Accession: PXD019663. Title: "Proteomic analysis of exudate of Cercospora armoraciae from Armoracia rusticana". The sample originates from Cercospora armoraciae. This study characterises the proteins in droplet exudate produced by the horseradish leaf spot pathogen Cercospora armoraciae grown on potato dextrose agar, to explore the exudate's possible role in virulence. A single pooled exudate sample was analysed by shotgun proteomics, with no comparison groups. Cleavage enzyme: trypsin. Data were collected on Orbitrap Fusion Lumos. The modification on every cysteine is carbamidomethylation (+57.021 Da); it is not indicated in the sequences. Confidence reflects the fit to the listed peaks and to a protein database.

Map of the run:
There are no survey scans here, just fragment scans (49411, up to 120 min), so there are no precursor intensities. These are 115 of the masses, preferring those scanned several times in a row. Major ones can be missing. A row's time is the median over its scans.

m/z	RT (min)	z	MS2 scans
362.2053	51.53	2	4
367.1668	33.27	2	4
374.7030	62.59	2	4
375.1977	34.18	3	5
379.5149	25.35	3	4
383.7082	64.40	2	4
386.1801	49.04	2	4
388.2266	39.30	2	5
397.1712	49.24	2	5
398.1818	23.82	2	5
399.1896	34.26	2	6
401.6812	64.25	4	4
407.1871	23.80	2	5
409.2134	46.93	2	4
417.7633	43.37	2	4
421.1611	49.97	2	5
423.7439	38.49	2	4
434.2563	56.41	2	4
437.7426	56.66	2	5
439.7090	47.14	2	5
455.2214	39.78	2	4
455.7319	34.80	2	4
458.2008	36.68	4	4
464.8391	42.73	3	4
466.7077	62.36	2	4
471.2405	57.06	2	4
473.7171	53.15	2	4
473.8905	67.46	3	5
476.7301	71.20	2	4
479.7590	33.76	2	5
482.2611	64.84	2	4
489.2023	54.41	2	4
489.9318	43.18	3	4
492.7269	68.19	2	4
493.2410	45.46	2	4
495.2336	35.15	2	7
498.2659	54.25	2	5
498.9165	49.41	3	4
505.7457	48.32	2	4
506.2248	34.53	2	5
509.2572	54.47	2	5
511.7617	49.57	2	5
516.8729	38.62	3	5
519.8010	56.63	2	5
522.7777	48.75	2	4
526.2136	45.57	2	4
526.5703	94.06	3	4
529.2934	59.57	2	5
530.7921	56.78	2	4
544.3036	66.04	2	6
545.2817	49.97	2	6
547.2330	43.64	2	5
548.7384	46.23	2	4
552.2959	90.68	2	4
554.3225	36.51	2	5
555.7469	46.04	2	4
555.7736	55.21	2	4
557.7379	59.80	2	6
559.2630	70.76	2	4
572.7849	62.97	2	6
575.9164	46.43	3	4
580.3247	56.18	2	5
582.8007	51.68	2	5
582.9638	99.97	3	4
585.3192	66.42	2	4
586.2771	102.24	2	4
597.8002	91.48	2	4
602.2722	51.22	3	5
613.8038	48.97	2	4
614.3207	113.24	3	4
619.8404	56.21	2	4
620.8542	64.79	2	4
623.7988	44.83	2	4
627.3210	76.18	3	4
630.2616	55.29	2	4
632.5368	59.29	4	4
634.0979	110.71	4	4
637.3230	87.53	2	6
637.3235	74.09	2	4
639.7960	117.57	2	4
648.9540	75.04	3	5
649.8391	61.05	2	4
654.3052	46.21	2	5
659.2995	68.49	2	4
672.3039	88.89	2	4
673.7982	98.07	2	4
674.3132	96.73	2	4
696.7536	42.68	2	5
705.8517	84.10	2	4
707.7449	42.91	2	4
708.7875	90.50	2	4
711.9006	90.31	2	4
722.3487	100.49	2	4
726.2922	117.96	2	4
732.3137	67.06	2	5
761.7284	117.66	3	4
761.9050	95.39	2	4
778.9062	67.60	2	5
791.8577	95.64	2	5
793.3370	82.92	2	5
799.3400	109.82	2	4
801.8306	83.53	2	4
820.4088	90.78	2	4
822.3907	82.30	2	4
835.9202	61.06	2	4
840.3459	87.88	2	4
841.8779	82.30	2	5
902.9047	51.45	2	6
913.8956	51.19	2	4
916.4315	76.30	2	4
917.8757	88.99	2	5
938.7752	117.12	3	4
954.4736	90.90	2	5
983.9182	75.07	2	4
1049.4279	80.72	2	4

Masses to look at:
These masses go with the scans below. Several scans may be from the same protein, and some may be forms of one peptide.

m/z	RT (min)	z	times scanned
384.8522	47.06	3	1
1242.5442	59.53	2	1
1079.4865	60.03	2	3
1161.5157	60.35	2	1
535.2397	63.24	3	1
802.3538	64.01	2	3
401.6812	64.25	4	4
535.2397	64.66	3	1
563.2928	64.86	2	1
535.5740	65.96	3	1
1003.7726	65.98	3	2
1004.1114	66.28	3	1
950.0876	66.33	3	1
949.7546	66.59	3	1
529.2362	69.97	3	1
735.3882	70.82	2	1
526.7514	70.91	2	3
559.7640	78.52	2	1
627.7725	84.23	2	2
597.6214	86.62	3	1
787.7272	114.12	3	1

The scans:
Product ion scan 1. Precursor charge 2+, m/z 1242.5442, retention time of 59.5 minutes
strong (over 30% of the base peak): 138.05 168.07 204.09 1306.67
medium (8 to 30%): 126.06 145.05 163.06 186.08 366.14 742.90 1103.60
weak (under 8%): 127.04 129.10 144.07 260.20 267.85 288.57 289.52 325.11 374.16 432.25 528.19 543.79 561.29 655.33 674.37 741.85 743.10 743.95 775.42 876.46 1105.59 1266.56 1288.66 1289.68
Candidate: LN[Glycan:HexNAc2Hex6]TTLEGDLK picked at isotope +2
Probability: 0.90
Fragment ions:
204.09 oxonium HexNAc
1306.67 Y1+
138.05 oxonium HexNAc fragment
168.07 oxonium HexNAc-2H2O
186.08 oxonium HexNAc-H2O
1103.60 Y0+
366.14 oxonium HexHexNAc
876.46 y8+
674.37 y6+
144.07 oxonium HexNAc fragment
528.19 oxonium Hex2HexNAc
260.20 y2+
432.25 y4+
561.29 y5+
655.33 b6-NH3+
775.42 y7+
129.10 y1-H2O+

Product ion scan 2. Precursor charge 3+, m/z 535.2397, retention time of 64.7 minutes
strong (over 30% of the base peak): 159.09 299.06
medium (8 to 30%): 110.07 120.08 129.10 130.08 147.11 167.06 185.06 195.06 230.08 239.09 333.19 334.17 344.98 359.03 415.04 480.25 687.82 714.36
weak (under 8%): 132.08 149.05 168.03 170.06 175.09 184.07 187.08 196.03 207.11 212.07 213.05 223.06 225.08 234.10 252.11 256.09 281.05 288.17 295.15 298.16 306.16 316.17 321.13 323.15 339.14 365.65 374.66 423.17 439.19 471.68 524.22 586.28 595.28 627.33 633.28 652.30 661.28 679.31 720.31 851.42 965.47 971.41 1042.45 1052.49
Candidate: NN[Deamidated]AGGHSNHSFFWK
Probability: 0.60
Alternative assignments: N[Deamidated]NAGGHSNHSFFWK, probability 0.40
Fragment ions, assuming the first:
159.09 imm. W
333.19 y2+
110.07 imm. H
147.11 y1+
129.10 y1-H2O+
230.08 b2+
120.08 imm. F
714.36 y5+
687.82 y12++
213.05 b2-NH3+
1052.49 y8+
212.07 b2-H2O+
339.14 int. HSN
652.30 y11++
316.17 y2-NH3+
627.33 y4+
252.11 int. GGH
851.42 y6+
679.31 y12-NH3++
595.28 y9++
323.15 int. AGGH
965.47 y7+
586.28 y9-H2O++
321.13 int. HSN-H2O

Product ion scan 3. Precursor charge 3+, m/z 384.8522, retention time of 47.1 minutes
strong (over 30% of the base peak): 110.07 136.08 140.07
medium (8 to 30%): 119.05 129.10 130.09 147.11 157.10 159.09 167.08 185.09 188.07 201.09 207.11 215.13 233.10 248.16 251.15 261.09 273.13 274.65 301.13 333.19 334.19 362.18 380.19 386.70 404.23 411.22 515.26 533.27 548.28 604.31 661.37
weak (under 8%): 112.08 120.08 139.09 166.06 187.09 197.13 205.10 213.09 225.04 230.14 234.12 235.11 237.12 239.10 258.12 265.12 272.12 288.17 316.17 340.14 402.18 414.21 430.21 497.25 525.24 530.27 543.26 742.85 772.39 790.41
Candidate: ETMEIHYTK picked at isotope +1
Probability: 0.99
Fragment ions:
136.08 imm. Y
110.07 imm. H
411.22 y3+
130.09 y1-NH3+
548.28 y4+
380.19 int. EIH
248.16 y2+
274.65 y4++
515.26 int. IHYT
386.70 y6-H2O++
661.37 y5+
414.21 int. IHY
790.41 y6+
530.27 y4-H2O+
213.09 b2-H2O+
543.26 int. EIHY
402.18 int. HYT

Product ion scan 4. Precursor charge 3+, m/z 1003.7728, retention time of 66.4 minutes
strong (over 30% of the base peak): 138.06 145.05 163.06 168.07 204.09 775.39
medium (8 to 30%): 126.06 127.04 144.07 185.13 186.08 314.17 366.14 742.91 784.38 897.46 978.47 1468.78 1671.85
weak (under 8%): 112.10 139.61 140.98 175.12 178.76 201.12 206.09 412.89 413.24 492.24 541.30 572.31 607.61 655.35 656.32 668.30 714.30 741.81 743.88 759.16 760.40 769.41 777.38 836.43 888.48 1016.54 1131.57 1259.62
Candidate: LAEVQDQIPSVN[Glycan:HexNAc2Hex7]R
Probability: 0.90
Fragment ions:
204.09 oxonium HexNAc
138.06 oxonium HexNAc fragment
168.07 oxonium HexNAc-2H2O
1671.85 Y1+
366.14 oxonium HexHexNAc
186.08 oxonium HexNAc-H2O
897.46 b8+
314.17 b3+
784.38 b7+
1468.78 Y0+
185.13 b2+
144.07 oxonium HexNAc fragment
836.43 Y1++
175.12 y1+
541.30 b5+
413.24 b4+
572.31 y5+
656.32 b6+

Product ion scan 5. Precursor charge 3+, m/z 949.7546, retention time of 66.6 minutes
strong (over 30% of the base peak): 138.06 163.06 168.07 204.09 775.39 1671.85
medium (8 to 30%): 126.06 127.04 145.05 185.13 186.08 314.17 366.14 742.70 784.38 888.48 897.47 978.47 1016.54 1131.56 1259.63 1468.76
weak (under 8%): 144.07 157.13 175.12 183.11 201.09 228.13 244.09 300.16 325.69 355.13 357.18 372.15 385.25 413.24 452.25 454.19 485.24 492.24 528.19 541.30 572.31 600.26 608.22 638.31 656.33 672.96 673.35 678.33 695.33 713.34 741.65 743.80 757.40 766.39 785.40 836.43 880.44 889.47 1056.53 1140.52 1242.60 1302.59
Candidate: no confident match

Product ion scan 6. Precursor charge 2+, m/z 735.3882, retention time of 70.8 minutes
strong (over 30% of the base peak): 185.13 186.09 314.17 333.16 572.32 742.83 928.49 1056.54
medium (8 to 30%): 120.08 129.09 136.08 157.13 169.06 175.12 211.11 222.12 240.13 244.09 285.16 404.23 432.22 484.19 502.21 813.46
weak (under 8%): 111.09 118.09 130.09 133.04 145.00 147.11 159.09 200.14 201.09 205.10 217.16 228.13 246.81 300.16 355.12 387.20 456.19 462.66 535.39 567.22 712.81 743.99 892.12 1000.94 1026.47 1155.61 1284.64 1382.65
Candidate: LAEVQDQIPSVNR picked at isotope +1
Probability: 0.90
Fragment ions:
572.32 y5+
185.13 b2+
314.17 b3+
928.49 y8+
1056.54 y9+
813.46 y7+
175.12 y1+
157.13 a2+
244.09 int. QD
201.09 int. AE
1155.61 y10+
1284.64 y11+
228.13 int. VQ
200.14 int. VQ-CO

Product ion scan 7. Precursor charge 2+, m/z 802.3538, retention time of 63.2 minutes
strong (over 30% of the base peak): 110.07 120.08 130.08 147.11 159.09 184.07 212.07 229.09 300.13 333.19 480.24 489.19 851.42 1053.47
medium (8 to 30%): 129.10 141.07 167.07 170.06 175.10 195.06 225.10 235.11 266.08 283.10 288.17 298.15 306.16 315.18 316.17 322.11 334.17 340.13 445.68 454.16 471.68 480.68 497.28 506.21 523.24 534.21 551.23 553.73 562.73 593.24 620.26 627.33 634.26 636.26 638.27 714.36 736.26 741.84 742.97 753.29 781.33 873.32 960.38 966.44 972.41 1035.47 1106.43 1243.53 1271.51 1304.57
Candidate: NNAGGHSN[Deamidated]HSFFWK
Probability: 0.99
Fragment ions:
159.09 imm. W
229.09 b2+
333.19 y2+
851.42 y6+
110.07 imm. H
147.11 y1+
130.08 y1-NH3+
212.07 b2-NH3+
489.19 b10++
120.08 imm. F
1053.47 y8+
300.13 b3+
316.17 y2-NH3+
553.73 b11-H2O++
129.10 y1-H2O+
627.33 y4+
753.29 b8+
523.24 a6+
340.13 b4-NH3+
551.23 b6+
534.21 b6-NH3+
714.36 y5+
966.44 y7+
638.27 b7+
225.10 int. HS
480.68 b10-NH3++
1304.57 y11+
562.73 b11++
283.10 b3-NH3+
445.68 b9++
636.26 b12++
1271.51 b12+
873.32 b9-NH3+
1106.43 b11-H2O+
736.26 b8-NH3+
620.26 b7-H2O+
1035.47 y8-H2O+
1243.53 a12+
235.11 int. SF
315.18 y2-H2O+

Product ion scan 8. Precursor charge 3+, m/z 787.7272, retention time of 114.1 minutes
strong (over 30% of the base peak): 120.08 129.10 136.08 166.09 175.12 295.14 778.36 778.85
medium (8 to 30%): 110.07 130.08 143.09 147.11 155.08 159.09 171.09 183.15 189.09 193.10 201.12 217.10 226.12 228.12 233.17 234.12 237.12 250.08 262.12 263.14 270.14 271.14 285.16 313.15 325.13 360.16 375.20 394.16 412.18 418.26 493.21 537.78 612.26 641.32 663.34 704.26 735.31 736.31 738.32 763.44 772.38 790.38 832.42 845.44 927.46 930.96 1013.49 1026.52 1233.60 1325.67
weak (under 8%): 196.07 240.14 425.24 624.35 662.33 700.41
Candidate: AATSVFGSGWAWLVHQEDGTLK picked at isotope +1
Probability: 0.90
Fragment ions:
120.08 imm. F
778.36 b9+
129.10 y1-H2O+
927.46 y8+
159.09 imm. W
1026.52 y9+
110.07 imm. H
313.15 b4-H2O+
226.12 b3-H2O+
1325.67 y11+
790.38 y7+
147.11 y1+
418.26 y4+
772.38 y7-H2O+
201.12 y4-NH3++
663.34 y11++
662.33 y6+

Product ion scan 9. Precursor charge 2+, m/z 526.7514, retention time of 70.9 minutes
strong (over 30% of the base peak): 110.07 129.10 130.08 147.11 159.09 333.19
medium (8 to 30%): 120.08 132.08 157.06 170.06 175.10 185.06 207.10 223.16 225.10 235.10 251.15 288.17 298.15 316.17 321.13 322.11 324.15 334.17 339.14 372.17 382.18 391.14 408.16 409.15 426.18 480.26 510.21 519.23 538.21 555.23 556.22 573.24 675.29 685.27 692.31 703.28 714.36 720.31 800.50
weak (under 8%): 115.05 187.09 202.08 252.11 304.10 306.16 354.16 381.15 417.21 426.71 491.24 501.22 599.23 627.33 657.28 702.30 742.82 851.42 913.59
Compared with scan 7, this peptide measures about 551.20 Da lighter. Shared peaks include scan 7's y1+, y2+, y4+, y5+ and y6+. Moved by the same mass: that scan's b8+ to 202.08 (b2+ here), b12+ to 720.31 (b6+ here).
Candidate: SNHSFFWK
Probability: 0.99
Fragment ions:
159.09 imm. W
110.07 imm. H
147.11 y1+
333.19 y2+
129.10 y1-H2O+
120.08 imm. F
321.13 b3-H2O+
555.23 b5-H2O+
322.11 b3-NH3+
714.36 y5+
426.18 b4+
225.10 int. HS
339.14 b3+
409.15 b4-NH3+
556.22 b5-NH3+
408.16 b4-H2O+
573.24 b5+
519.23 int. HSFF
480.26 y3+
382.18 int. SFF
316.17 y2-NH3+
720.31 b6+
703.28 b6-NH3+
692.31 a6+
627.33 y4+
702.30 b6-H2O+
851.42 y6+
417.21 y6-H2O++
252.11 int. NH
202.08 b2+

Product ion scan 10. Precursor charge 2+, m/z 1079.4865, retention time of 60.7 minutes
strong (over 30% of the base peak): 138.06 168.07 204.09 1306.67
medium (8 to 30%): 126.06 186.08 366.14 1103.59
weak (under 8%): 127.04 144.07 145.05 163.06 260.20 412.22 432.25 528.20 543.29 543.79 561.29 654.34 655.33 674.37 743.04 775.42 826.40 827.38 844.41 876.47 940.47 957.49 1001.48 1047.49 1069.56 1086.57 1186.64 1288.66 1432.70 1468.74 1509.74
Candidate: LN[Glycan:HexNAc2Hex4]TTLEGDLK
Probability: 0.90
Fragment ions:
204.09 oxonium HexNAc
1306.67 Y1+
138.06 oxonium HexNAc fragment
168.07 oxonium HexNAc-2H2O
1103.59 Y0+
186.08 oxonium HexNAc-H2O
366.14 oxonium HexHexNAc
876.47 y8+
561.29 y5+
144.07 oxonium HexNAc fragment
432.25 y4+
260.20 y2+
674.37 y6+
775.42 y7+
844.41 b8+
827.38 b8-NH3+
654.34 b6-H2O+
655.33 b6-NH3+
528.20 oxonium Hex2HexNAc
957.49 b9+
1509.74 Y2+
940.47 b9-NH3+
412.22 b4-H2O+

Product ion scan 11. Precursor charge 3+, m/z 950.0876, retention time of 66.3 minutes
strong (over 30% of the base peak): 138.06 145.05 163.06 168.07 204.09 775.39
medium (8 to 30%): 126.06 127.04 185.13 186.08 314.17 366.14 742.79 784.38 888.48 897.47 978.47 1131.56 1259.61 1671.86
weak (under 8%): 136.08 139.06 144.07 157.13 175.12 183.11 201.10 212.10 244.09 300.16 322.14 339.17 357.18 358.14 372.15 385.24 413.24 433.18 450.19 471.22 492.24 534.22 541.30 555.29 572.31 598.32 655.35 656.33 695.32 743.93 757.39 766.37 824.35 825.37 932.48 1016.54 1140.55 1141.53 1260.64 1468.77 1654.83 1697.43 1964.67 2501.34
Candidate: LAEVQDQIPSVN[Glycan:HexNAc2Hex6]R picked at isotope +1
Probability: 0.90
Fragment ions:
204.09 oxonium HexNAc
138.06 oxonium HexNAc fragment
168.07 oxonium HexNAc-2H2O
1671.86 Y1+
314.17 b3+
186.08 oxonium HexNAc-H2O
185.13 b2+
366.14 oxonium HexHexNAc
897.47 b8+
784.38 b7+
413.24 b4+
1468.77 Y0+
144.07 oxonium HexNAc fragment
157.13 a2+
541.30 b5+
572.31 y5+
555.29 y5-NH3+
385.24 a4+
300.16 int. AEV
372.15 int. QDQ
766.37 b7-H2O+
339.17 int. EVQ-H2O
175.12 y1+
471.22 int. VQDQ
244.09 int. QD
357.18 int. EVQ

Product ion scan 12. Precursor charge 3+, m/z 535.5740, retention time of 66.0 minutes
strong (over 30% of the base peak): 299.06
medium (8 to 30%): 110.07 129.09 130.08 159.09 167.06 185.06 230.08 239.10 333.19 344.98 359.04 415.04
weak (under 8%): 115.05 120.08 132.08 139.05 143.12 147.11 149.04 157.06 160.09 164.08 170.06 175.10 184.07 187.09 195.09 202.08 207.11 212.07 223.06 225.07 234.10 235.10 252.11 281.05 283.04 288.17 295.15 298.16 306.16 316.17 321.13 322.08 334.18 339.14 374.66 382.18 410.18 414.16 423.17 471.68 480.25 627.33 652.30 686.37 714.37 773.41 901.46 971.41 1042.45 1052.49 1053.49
Candidate: NN[Deamidated]AGGHSNHSFFWK picked at isotope +1
Probability: 0.55
Alternative assignments: N[Deamidated]NAGGHSNHSFFWK picked at isotope +1, probability 0.20
Fragment ions, assuming the first:
230.08 b2+
159.09 imm. W
333.19 y2+
110.07 imm. H
147.11 y1+
120.08 imm. F
212.07 b2-H2O+
714.37 y5+
627.33 y4+
339.14 int. HSN
316.17 y2-NH3+
252.11 int. GGH
160.09 imm. W 13C
1053.49 y8+ 13C
1052.49 y8+
321.13 int. HSN-H2O
202.08 a2+
652.30 y11++
382.18 int. SFF

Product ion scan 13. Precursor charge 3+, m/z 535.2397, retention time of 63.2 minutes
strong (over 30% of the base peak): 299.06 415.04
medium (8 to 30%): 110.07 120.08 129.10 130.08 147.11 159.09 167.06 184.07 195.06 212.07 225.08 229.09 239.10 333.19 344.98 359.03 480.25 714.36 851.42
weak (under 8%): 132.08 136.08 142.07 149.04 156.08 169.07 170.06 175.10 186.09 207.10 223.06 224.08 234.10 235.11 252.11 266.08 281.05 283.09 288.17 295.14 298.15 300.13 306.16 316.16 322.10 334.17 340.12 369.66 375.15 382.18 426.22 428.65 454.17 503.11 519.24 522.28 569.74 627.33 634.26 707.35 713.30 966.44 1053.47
Same neutral mass as scan 7, at another charge and at about the same time. The peaks in common include scan 7's b3+, y1+, y2+, y4+, y5+, y6+, y7+ and y8+.
Candidate: NNAGGHSN[Deamidated]HSFFWK
Probability: 0.99
Fragment ions:
159.09 imm. W
110.07 imm. H
333.19 y2+
120.08 imm. F
212.07 b2-NH3+
147.11 y1+
129.10 y1-H2O+
229.09 b2+
714.36 y5+
480.25 y3+
851.42 y6+
316.16 y2-NH3+
1053.47 y8+
340.12 b4-NH3+
627.33 y4+
426.22 y6++
186.09 int. AGG
382.18 int. SFF
300.13 b3+
966.44 y7+
519.24 int. HSFF

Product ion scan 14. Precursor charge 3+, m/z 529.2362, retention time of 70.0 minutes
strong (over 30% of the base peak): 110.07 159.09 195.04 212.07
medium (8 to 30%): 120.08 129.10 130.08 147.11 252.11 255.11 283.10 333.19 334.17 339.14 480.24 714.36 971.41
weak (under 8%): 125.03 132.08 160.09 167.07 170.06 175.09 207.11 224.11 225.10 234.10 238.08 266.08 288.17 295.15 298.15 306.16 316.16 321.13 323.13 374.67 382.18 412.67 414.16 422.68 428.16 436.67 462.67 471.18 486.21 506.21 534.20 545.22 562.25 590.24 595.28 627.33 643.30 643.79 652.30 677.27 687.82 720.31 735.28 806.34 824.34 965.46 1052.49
Candidate: N[Ammonia-loss]NAGGHSNHSFFWK
Probability: 0.35
Alternative assignments: NN[Ammonia-loss]AGGHSNHSFFWK, probability 0.35
Fragment ions, assuming the first:
212.07 b2+
195.04 b2-NH3+
159.09 imm. W
110.07 imm. H
333.19 y2+
147.11 y1+
129.10 y1-H2O+
120.08 imm. F
283.10 b3+
339.14 int. HSN
714.36 y5+
252.11 int. NH
255.11 a3+
471.18 b10-H2O++
316.16 y2-NH3+
652.30 y11++
627.33 y4+
1052.49 y8+
266.08 b3-NH3+
595.28 y9++
436.67 b9++
321.13 int. HSN-H2O
225.10 int. HS
506.21 a6+
643.79 y11-NH3++
486.21 int. NHSF
382.18 int. SFF
534.20 b6+
735.28 b8+
687.82 y12++
965.46 y7+
643.30 y11-H2O++
428.16 b9-NH3++

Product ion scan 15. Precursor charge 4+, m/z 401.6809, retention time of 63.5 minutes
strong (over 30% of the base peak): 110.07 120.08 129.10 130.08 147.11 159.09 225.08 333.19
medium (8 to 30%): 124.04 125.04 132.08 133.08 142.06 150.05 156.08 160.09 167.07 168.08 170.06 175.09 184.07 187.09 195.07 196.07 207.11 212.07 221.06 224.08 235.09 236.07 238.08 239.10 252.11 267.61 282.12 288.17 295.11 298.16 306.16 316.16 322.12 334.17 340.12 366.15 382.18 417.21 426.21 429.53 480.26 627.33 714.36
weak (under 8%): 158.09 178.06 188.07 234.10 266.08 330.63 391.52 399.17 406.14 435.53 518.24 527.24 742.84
Same neutral mass as scan 13, at another charge and at about the same time. The peaks in common include scan 13's y3+, y4+, y5+ and y6++.
Candidate: NNAGGHSN[Deamidated]HSFFWK
Probability: 0.95
Fragment ions:
159.09 imm. W
110.07 imm. H
120.08 imm. F
129.10 y1-H2O+
480.26 y3+
714.36 y5+
340.12 b4-NH3+
627.33 y4+
282.12 b3-H2O+
426.21 y6++
212.07 b2-NH3+
382.18 int. SFF
316.16 y2-NH3+
252.11 int. GGH
267.61 b6-NH3++
417.21 y6-H2O++
518.24 y8-H2O++
527.24 y8++
435.53 y11+++

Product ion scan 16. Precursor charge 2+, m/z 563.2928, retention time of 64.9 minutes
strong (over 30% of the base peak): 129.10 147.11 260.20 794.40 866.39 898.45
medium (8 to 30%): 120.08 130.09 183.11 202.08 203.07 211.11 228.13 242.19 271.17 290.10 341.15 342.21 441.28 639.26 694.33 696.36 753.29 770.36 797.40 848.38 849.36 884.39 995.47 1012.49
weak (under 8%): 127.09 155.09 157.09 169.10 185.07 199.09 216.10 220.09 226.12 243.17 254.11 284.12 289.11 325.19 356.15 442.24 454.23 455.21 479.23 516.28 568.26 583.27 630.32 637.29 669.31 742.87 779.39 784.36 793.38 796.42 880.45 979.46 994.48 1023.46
Candidate: LNTTLEGDLK + a sodium ion in place of a proton (+21.982 Da) (site open)
Probability: 0.90
Fragment ions:
866.39 b8+
129.10 y1-H2O+
260.20 y2+
147.11 y1+
898.45 y8+
1012.49 y9+
130.09 y1-NH3+
797.40 y7+
228.13 b2+
849.36 b8-NH3+
211.11 b2-NH3+
694.33 b6+
995.47 y9-NH3+
696.36 y6+
848.38 b8-H2O+
242.19 y2-H2O+
994.48 y9-H2O+
779.39 y7-H2O+
583.27 y5+
979.46 b9+
243.17 y2-NH3+
216.10 int. NT

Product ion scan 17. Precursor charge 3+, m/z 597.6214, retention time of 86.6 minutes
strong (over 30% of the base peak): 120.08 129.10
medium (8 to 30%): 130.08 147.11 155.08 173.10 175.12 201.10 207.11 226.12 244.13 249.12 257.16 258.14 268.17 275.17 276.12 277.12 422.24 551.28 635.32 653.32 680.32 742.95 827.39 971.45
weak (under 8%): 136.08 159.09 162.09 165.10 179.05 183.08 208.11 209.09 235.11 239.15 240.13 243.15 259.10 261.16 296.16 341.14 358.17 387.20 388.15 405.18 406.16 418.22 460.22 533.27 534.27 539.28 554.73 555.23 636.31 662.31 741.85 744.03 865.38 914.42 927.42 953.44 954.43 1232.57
Candidate: EAIDKNFGSFEEFQK picked at isotope +2
Probability: 0.99
Fragment ions:
120.08 imm. F
129.10 y1-H2O+
680.32 y5+
258.14 y2-NH3+
653.32 b6-H2O+
551.28 y4+
422.24 y3+
207.11 int. SF-CO
147.11 y1+
244.13 int. DK
257.16 y2-H2O+
275.17 y2+
971.45 y8+
827.39 y6+
277.12 int. FE
249.12 int. FE-CO
914.42 y7+
662.31 y5-H2O+
183.08 b2-H2O+
539.28 b5-H2O+
533.27 y4-H2O+
235.11 int. SF
358.17 int. DKN
1232.57 y10+
296.16 b3-H2O+
953.44 y8-H2O+
954.43 y8-NH3+
243.15 int. KN
534.27 y4-NH3+
405.18 int. EFQ

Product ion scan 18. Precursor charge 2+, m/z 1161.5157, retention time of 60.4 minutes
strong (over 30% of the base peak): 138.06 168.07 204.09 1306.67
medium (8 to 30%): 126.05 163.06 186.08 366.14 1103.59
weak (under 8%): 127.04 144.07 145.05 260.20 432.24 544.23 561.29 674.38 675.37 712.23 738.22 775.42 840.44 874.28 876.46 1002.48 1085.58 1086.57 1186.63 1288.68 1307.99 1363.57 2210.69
Candidate: LN[Glycan:HexNAc2Hex5]TTLEGDLK picked at isotope +2
Probability: 0.90
Fragment ions:
204.09 oxonium HexNAc
138.06 oxonium HexNAc fragment
1306.67 Y1+
168.07 oxonium HexNAc-2H2O
186.08 oxonium HexNAc-H2O
1103.59 Y0+
366.14 oxonium HexHexNAc
561.29 y5+
432.24 y4+
144.07 oxonium HexNAc fragment
775.42 y7+
876.46 y8+
674.38 y6+
260.20 y2+

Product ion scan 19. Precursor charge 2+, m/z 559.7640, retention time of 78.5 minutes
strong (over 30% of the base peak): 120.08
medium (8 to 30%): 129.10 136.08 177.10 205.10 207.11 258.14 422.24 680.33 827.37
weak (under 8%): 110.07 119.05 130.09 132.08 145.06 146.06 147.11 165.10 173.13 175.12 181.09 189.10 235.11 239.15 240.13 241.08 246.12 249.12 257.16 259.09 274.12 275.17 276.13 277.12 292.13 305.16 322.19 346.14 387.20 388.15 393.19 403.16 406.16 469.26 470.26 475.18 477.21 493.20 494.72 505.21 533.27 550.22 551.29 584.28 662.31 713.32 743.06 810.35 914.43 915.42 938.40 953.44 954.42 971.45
Candidate: FGSFEEFQK
Probability: 0.90
Fragment ions:
120.08 imm. F
205.10 b2+
422.24 y3+
177.10 a2+
258.14 y2-NH3+
680.33 y5+
207.11 int. SF-CO
276.13 int. FQ
971.45 y8+
406.16 int. FEE
292.13 b3+
277.12 int. FE
274.12 b3-H2O+
259.09 int. EE
551.29 y4+
130.09 y1-NH3+
257.16 y2-H2O+
914.43 y7+
275.17 y2+
235.11 int. SF
662.31 y5-H2O+
533.27 y4-H2O+
388.15 int. FEE-H2O
493.20 int. SFEE
953.44 y8-H2O+
954.42 y8-NH3+
145.06 int. GS
241.08 int. EE-H2O

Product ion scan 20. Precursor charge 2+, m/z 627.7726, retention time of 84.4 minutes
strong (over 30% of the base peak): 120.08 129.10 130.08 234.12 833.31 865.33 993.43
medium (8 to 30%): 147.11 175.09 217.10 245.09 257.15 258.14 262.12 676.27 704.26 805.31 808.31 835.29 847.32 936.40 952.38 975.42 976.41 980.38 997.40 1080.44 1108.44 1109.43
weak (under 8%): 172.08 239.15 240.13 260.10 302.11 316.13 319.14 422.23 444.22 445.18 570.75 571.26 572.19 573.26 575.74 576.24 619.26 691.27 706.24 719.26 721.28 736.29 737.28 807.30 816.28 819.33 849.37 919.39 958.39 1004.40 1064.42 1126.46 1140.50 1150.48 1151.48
Candidate: NFGSFEEFQK plus a sodium ion in place of a proton (+21.982 Da), site not determined
Probability: 0.90
Fragment ions:
120.08 imm. F
234.12 a2+
993.43 y8+
833.31 b7+
952.38 a8+
976.41 y8-NH3+
805.31 a7+
147.11 y1+
1080.44 a9+
262.12 b2+
258.14 y2-NH3+
936.40 y7+
704.26 b6+
980.38 b8+
975.42 y8-H2O+
1109.43 b9+ 13C
245.09 b2-NH3+
676.27 a6+
1108.44 b9+
849.37 y6+
571.26 y9++ 13C
570.75 y9++
302.11 b3-NH3+
816.28 b7-NH3+
1140.50 y9+
619.26 precursor-NH3++
319.14 b3+

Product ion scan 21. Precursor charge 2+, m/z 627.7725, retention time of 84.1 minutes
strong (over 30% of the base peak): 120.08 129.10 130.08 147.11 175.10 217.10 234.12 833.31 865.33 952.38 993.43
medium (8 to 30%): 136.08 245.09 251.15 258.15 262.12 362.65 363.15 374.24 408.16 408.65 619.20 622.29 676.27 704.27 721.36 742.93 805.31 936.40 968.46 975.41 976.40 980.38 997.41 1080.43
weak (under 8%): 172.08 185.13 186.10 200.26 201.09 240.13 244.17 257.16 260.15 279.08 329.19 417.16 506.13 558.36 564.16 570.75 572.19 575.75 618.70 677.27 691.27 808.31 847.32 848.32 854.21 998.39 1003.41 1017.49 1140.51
Same precursor as scan 20 and at about the same time. Recurring here: that scan's b6+, b7+, b8+, y1+, y7+, y8+, y9+ and y9++.
Candidate: NFGSFEEFQK + a sodium ion in place of a proton (+21.982 Da) (site open)
Probability: 0.90
Fragment ions:
120.08 imm. F
234.12 a2+
993.43 y8+
833.31 b7+
952.38 a8+
147.11 y1+
805.31 a7+
976.40 y8-NH3+
262.12 b2+
258.15 y2-NH3+
936.40 y7+
704.27 b6+
980.38 b8+
676.27 a6+
975.41 y8-H2O+
245.09 b2-NH3+
1140.51 y9+
570.75 y9++
257.16 y2-H2O+

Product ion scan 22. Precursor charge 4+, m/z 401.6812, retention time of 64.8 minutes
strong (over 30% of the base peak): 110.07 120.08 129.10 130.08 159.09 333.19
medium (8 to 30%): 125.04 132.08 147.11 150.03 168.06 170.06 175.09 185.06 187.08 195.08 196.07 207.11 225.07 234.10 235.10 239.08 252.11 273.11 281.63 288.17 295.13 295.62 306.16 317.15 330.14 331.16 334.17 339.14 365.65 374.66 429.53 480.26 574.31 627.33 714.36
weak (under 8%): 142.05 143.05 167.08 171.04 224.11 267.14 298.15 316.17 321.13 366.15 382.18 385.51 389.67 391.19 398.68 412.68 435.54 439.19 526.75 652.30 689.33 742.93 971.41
The same precursor as scan 15. A modification may sit on another residue here, which would move the fragments between the two sites. The peaks in common include scan 15's y3+, y4+ and y5+.
Candidate: NN[Deamidated]AGGHSNHSFFWK
Probability: 0.50
Alternative assignments: N[Deamidated]NAGGHSNHSFFWK, probability 0.35
Fragment ions, assuming the first:
159.09 imm. W
110.07 imm. H
333.19 y2+
120.08 imm. F
147.11 y1+
714.36 y5+
339.14 int. HSN
480.26 y3+
627.33 y4+
252.11 int. GGH
321.13 int. HSN-H2O
316.17 y2-NH3+
382.18 int. SFF
526.75 y8++
652.30 y11++

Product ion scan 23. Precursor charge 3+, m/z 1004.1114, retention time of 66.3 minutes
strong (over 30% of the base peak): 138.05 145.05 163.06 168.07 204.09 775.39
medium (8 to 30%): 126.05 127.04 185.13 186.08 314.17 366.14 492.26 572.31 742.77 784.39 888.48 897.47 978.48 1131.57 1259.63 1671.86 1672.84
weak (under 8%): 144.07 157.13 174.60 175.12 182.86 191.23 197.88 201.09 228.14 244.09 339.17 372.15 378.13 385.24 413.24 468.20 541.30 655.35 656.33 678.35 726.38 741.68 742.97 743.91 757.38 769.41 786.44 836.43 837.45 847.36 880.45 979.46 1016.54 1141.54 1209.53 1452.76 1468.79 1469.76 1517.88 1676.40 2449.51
Candidate: LAEVQDQIPSVN[Glycan:HexNAc2Hex7]R picked at isotope +1
Probability: 0.90
Fragment ions:
204.09 oxonium HexNAc
138.05 oxonium HexNAc fragment
168.07 oxonium HexNAc-2H2O
1671.86 Y1+
186.08 oxonium HexNAc-H2O
366.14 oxonium HexHexNAc
314.17 b3+
897.47 b8+
185.13 b2+
784.39 b7+
572.31 y5+
541.30 b5+
1468.79 Y0+
836.43 Y1++
144.07 oxonium HexNAc fragment
656.33 b6+
175.12 y1+
880.45 b8-NH3+
157.13 a2+
413.24 b4+
372.15 int. QDQ
385.24 a4+
201.09 int. AE
678.35 y12++
244.09 int. QD
228.14 int. VQ

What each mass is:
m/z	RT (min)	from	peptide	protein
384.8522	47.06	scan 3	ETMEIHYTK picked at isotope +1	Superoxide dismutase (A0A9P3FA17)
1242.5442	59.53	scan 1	LN[Glycan:HexNAc2Hex6]TTLEGDLK picked at isotope +2	Superoxide dismutase (A0A9P3FA17)
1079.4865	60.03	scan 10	LN[Glycan:HexNAc2Hex4]TTLEGDLK	Superoxide dismutase (A0A9P3FA17)
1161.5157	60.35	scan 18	LN[Glycan:HexNAc2Hex5]TTLEGDLK picked at isotope +2	Superoxide dismutase (A0A9P3FA17)
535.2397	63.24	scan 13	NNAGGHSN[Deamidated]HSFFWK	Superoxide dismutase (A0A9P3FA17)
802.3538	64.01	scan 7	NNAGGHSN[Deamidated]HSFFWK	Superoxide dismutase (A0A9P3FA17)
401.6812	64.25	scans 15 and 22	NNAGGHSN[Deamidated]HSFFWK	Superoxide dismutase (A0A9P3FA17)
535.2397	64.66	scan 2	NN[Deamidated]AGGHSNHSFFWK (site uncertain)	Superoxide dismutase (A0A9P3FA17)
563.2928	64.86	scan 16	LNTTLEGDLK and a sodium ion in place of a proton (+21.982 Da), position not fixed by the fragments	Superoxide dismutase (A0A9P3FA17)
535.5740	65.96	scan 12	NN[Deamidated]AGGHSNHSFFWK picked at isotope +1 (uncertain)	Superoxide dismutase (A0A9P3FA17), if the peptide is right
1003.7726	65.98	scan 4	LAEVQDQIPSVN[Glycan:HexNAc2Hex7]R	Superoxide dismutase (A0A9P3FA17)
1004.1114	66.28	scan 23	LAEVQDQIPSVN[Glycan:HexNAc2Hex7]R picked at isotope +1	Superoxide dismutase (A0A9P3FA17)
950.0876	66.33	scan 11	LAEVQDQIPSVN[Glycan:HexNAc2Hex6]R picked at isotope +1	Superoxide dismutase (A0A9P3FA17)
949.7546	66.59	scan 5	unassigned	-
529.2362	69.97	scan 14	N[Ammonia-loss]NAGGHSNHSFFWK (only a guess)	Superoxide dismutase (A0A9P3FA17), if the peptide is right
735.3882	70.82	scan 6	LAEVQDQIPSVNR picked at isotope +1	Superoxide dismutase (A0A9P3FA17)
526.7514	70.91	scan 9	SNHSFFWK	Superoxide dismutase (A0A9P3FA17)
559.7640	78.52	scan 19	FGSFEEFQK	Superoxide dismutase (A0A9P3FA17)
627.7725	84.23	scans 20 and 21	NFGSFEEFQK and a sodium ion in place of a proton (+21.982 Da), position not fixed by the fragments	Superoxide dismutase (A0A9P3FA17)
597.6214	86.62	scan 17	EAIDKNFGSFEEFQK picked at isotope +2	Superoxide dismutase (A0A9P3FA17)
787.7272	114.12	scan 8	AATSVFGSGWAWLVHQEDGTLK picked at isotope +1	Superoxide dismutase (A0A9P3FA17)

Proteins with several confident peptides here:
- Scans 1, 2, 3, 4, 6, 7, 8, 9, 10, 11, 13, 15, 16, 17, 18, 19, 20, 21, 22 and 23: 9 peptides of Superoxide dismutase (CKM354_000288000, A0A9P3FA17, Cercospora kikuchii). These scans cover residues 61-69, 99-111, 116-129, 133-157 and 162-183 of its 251 residues. Scans 12 and 14 may belong here too.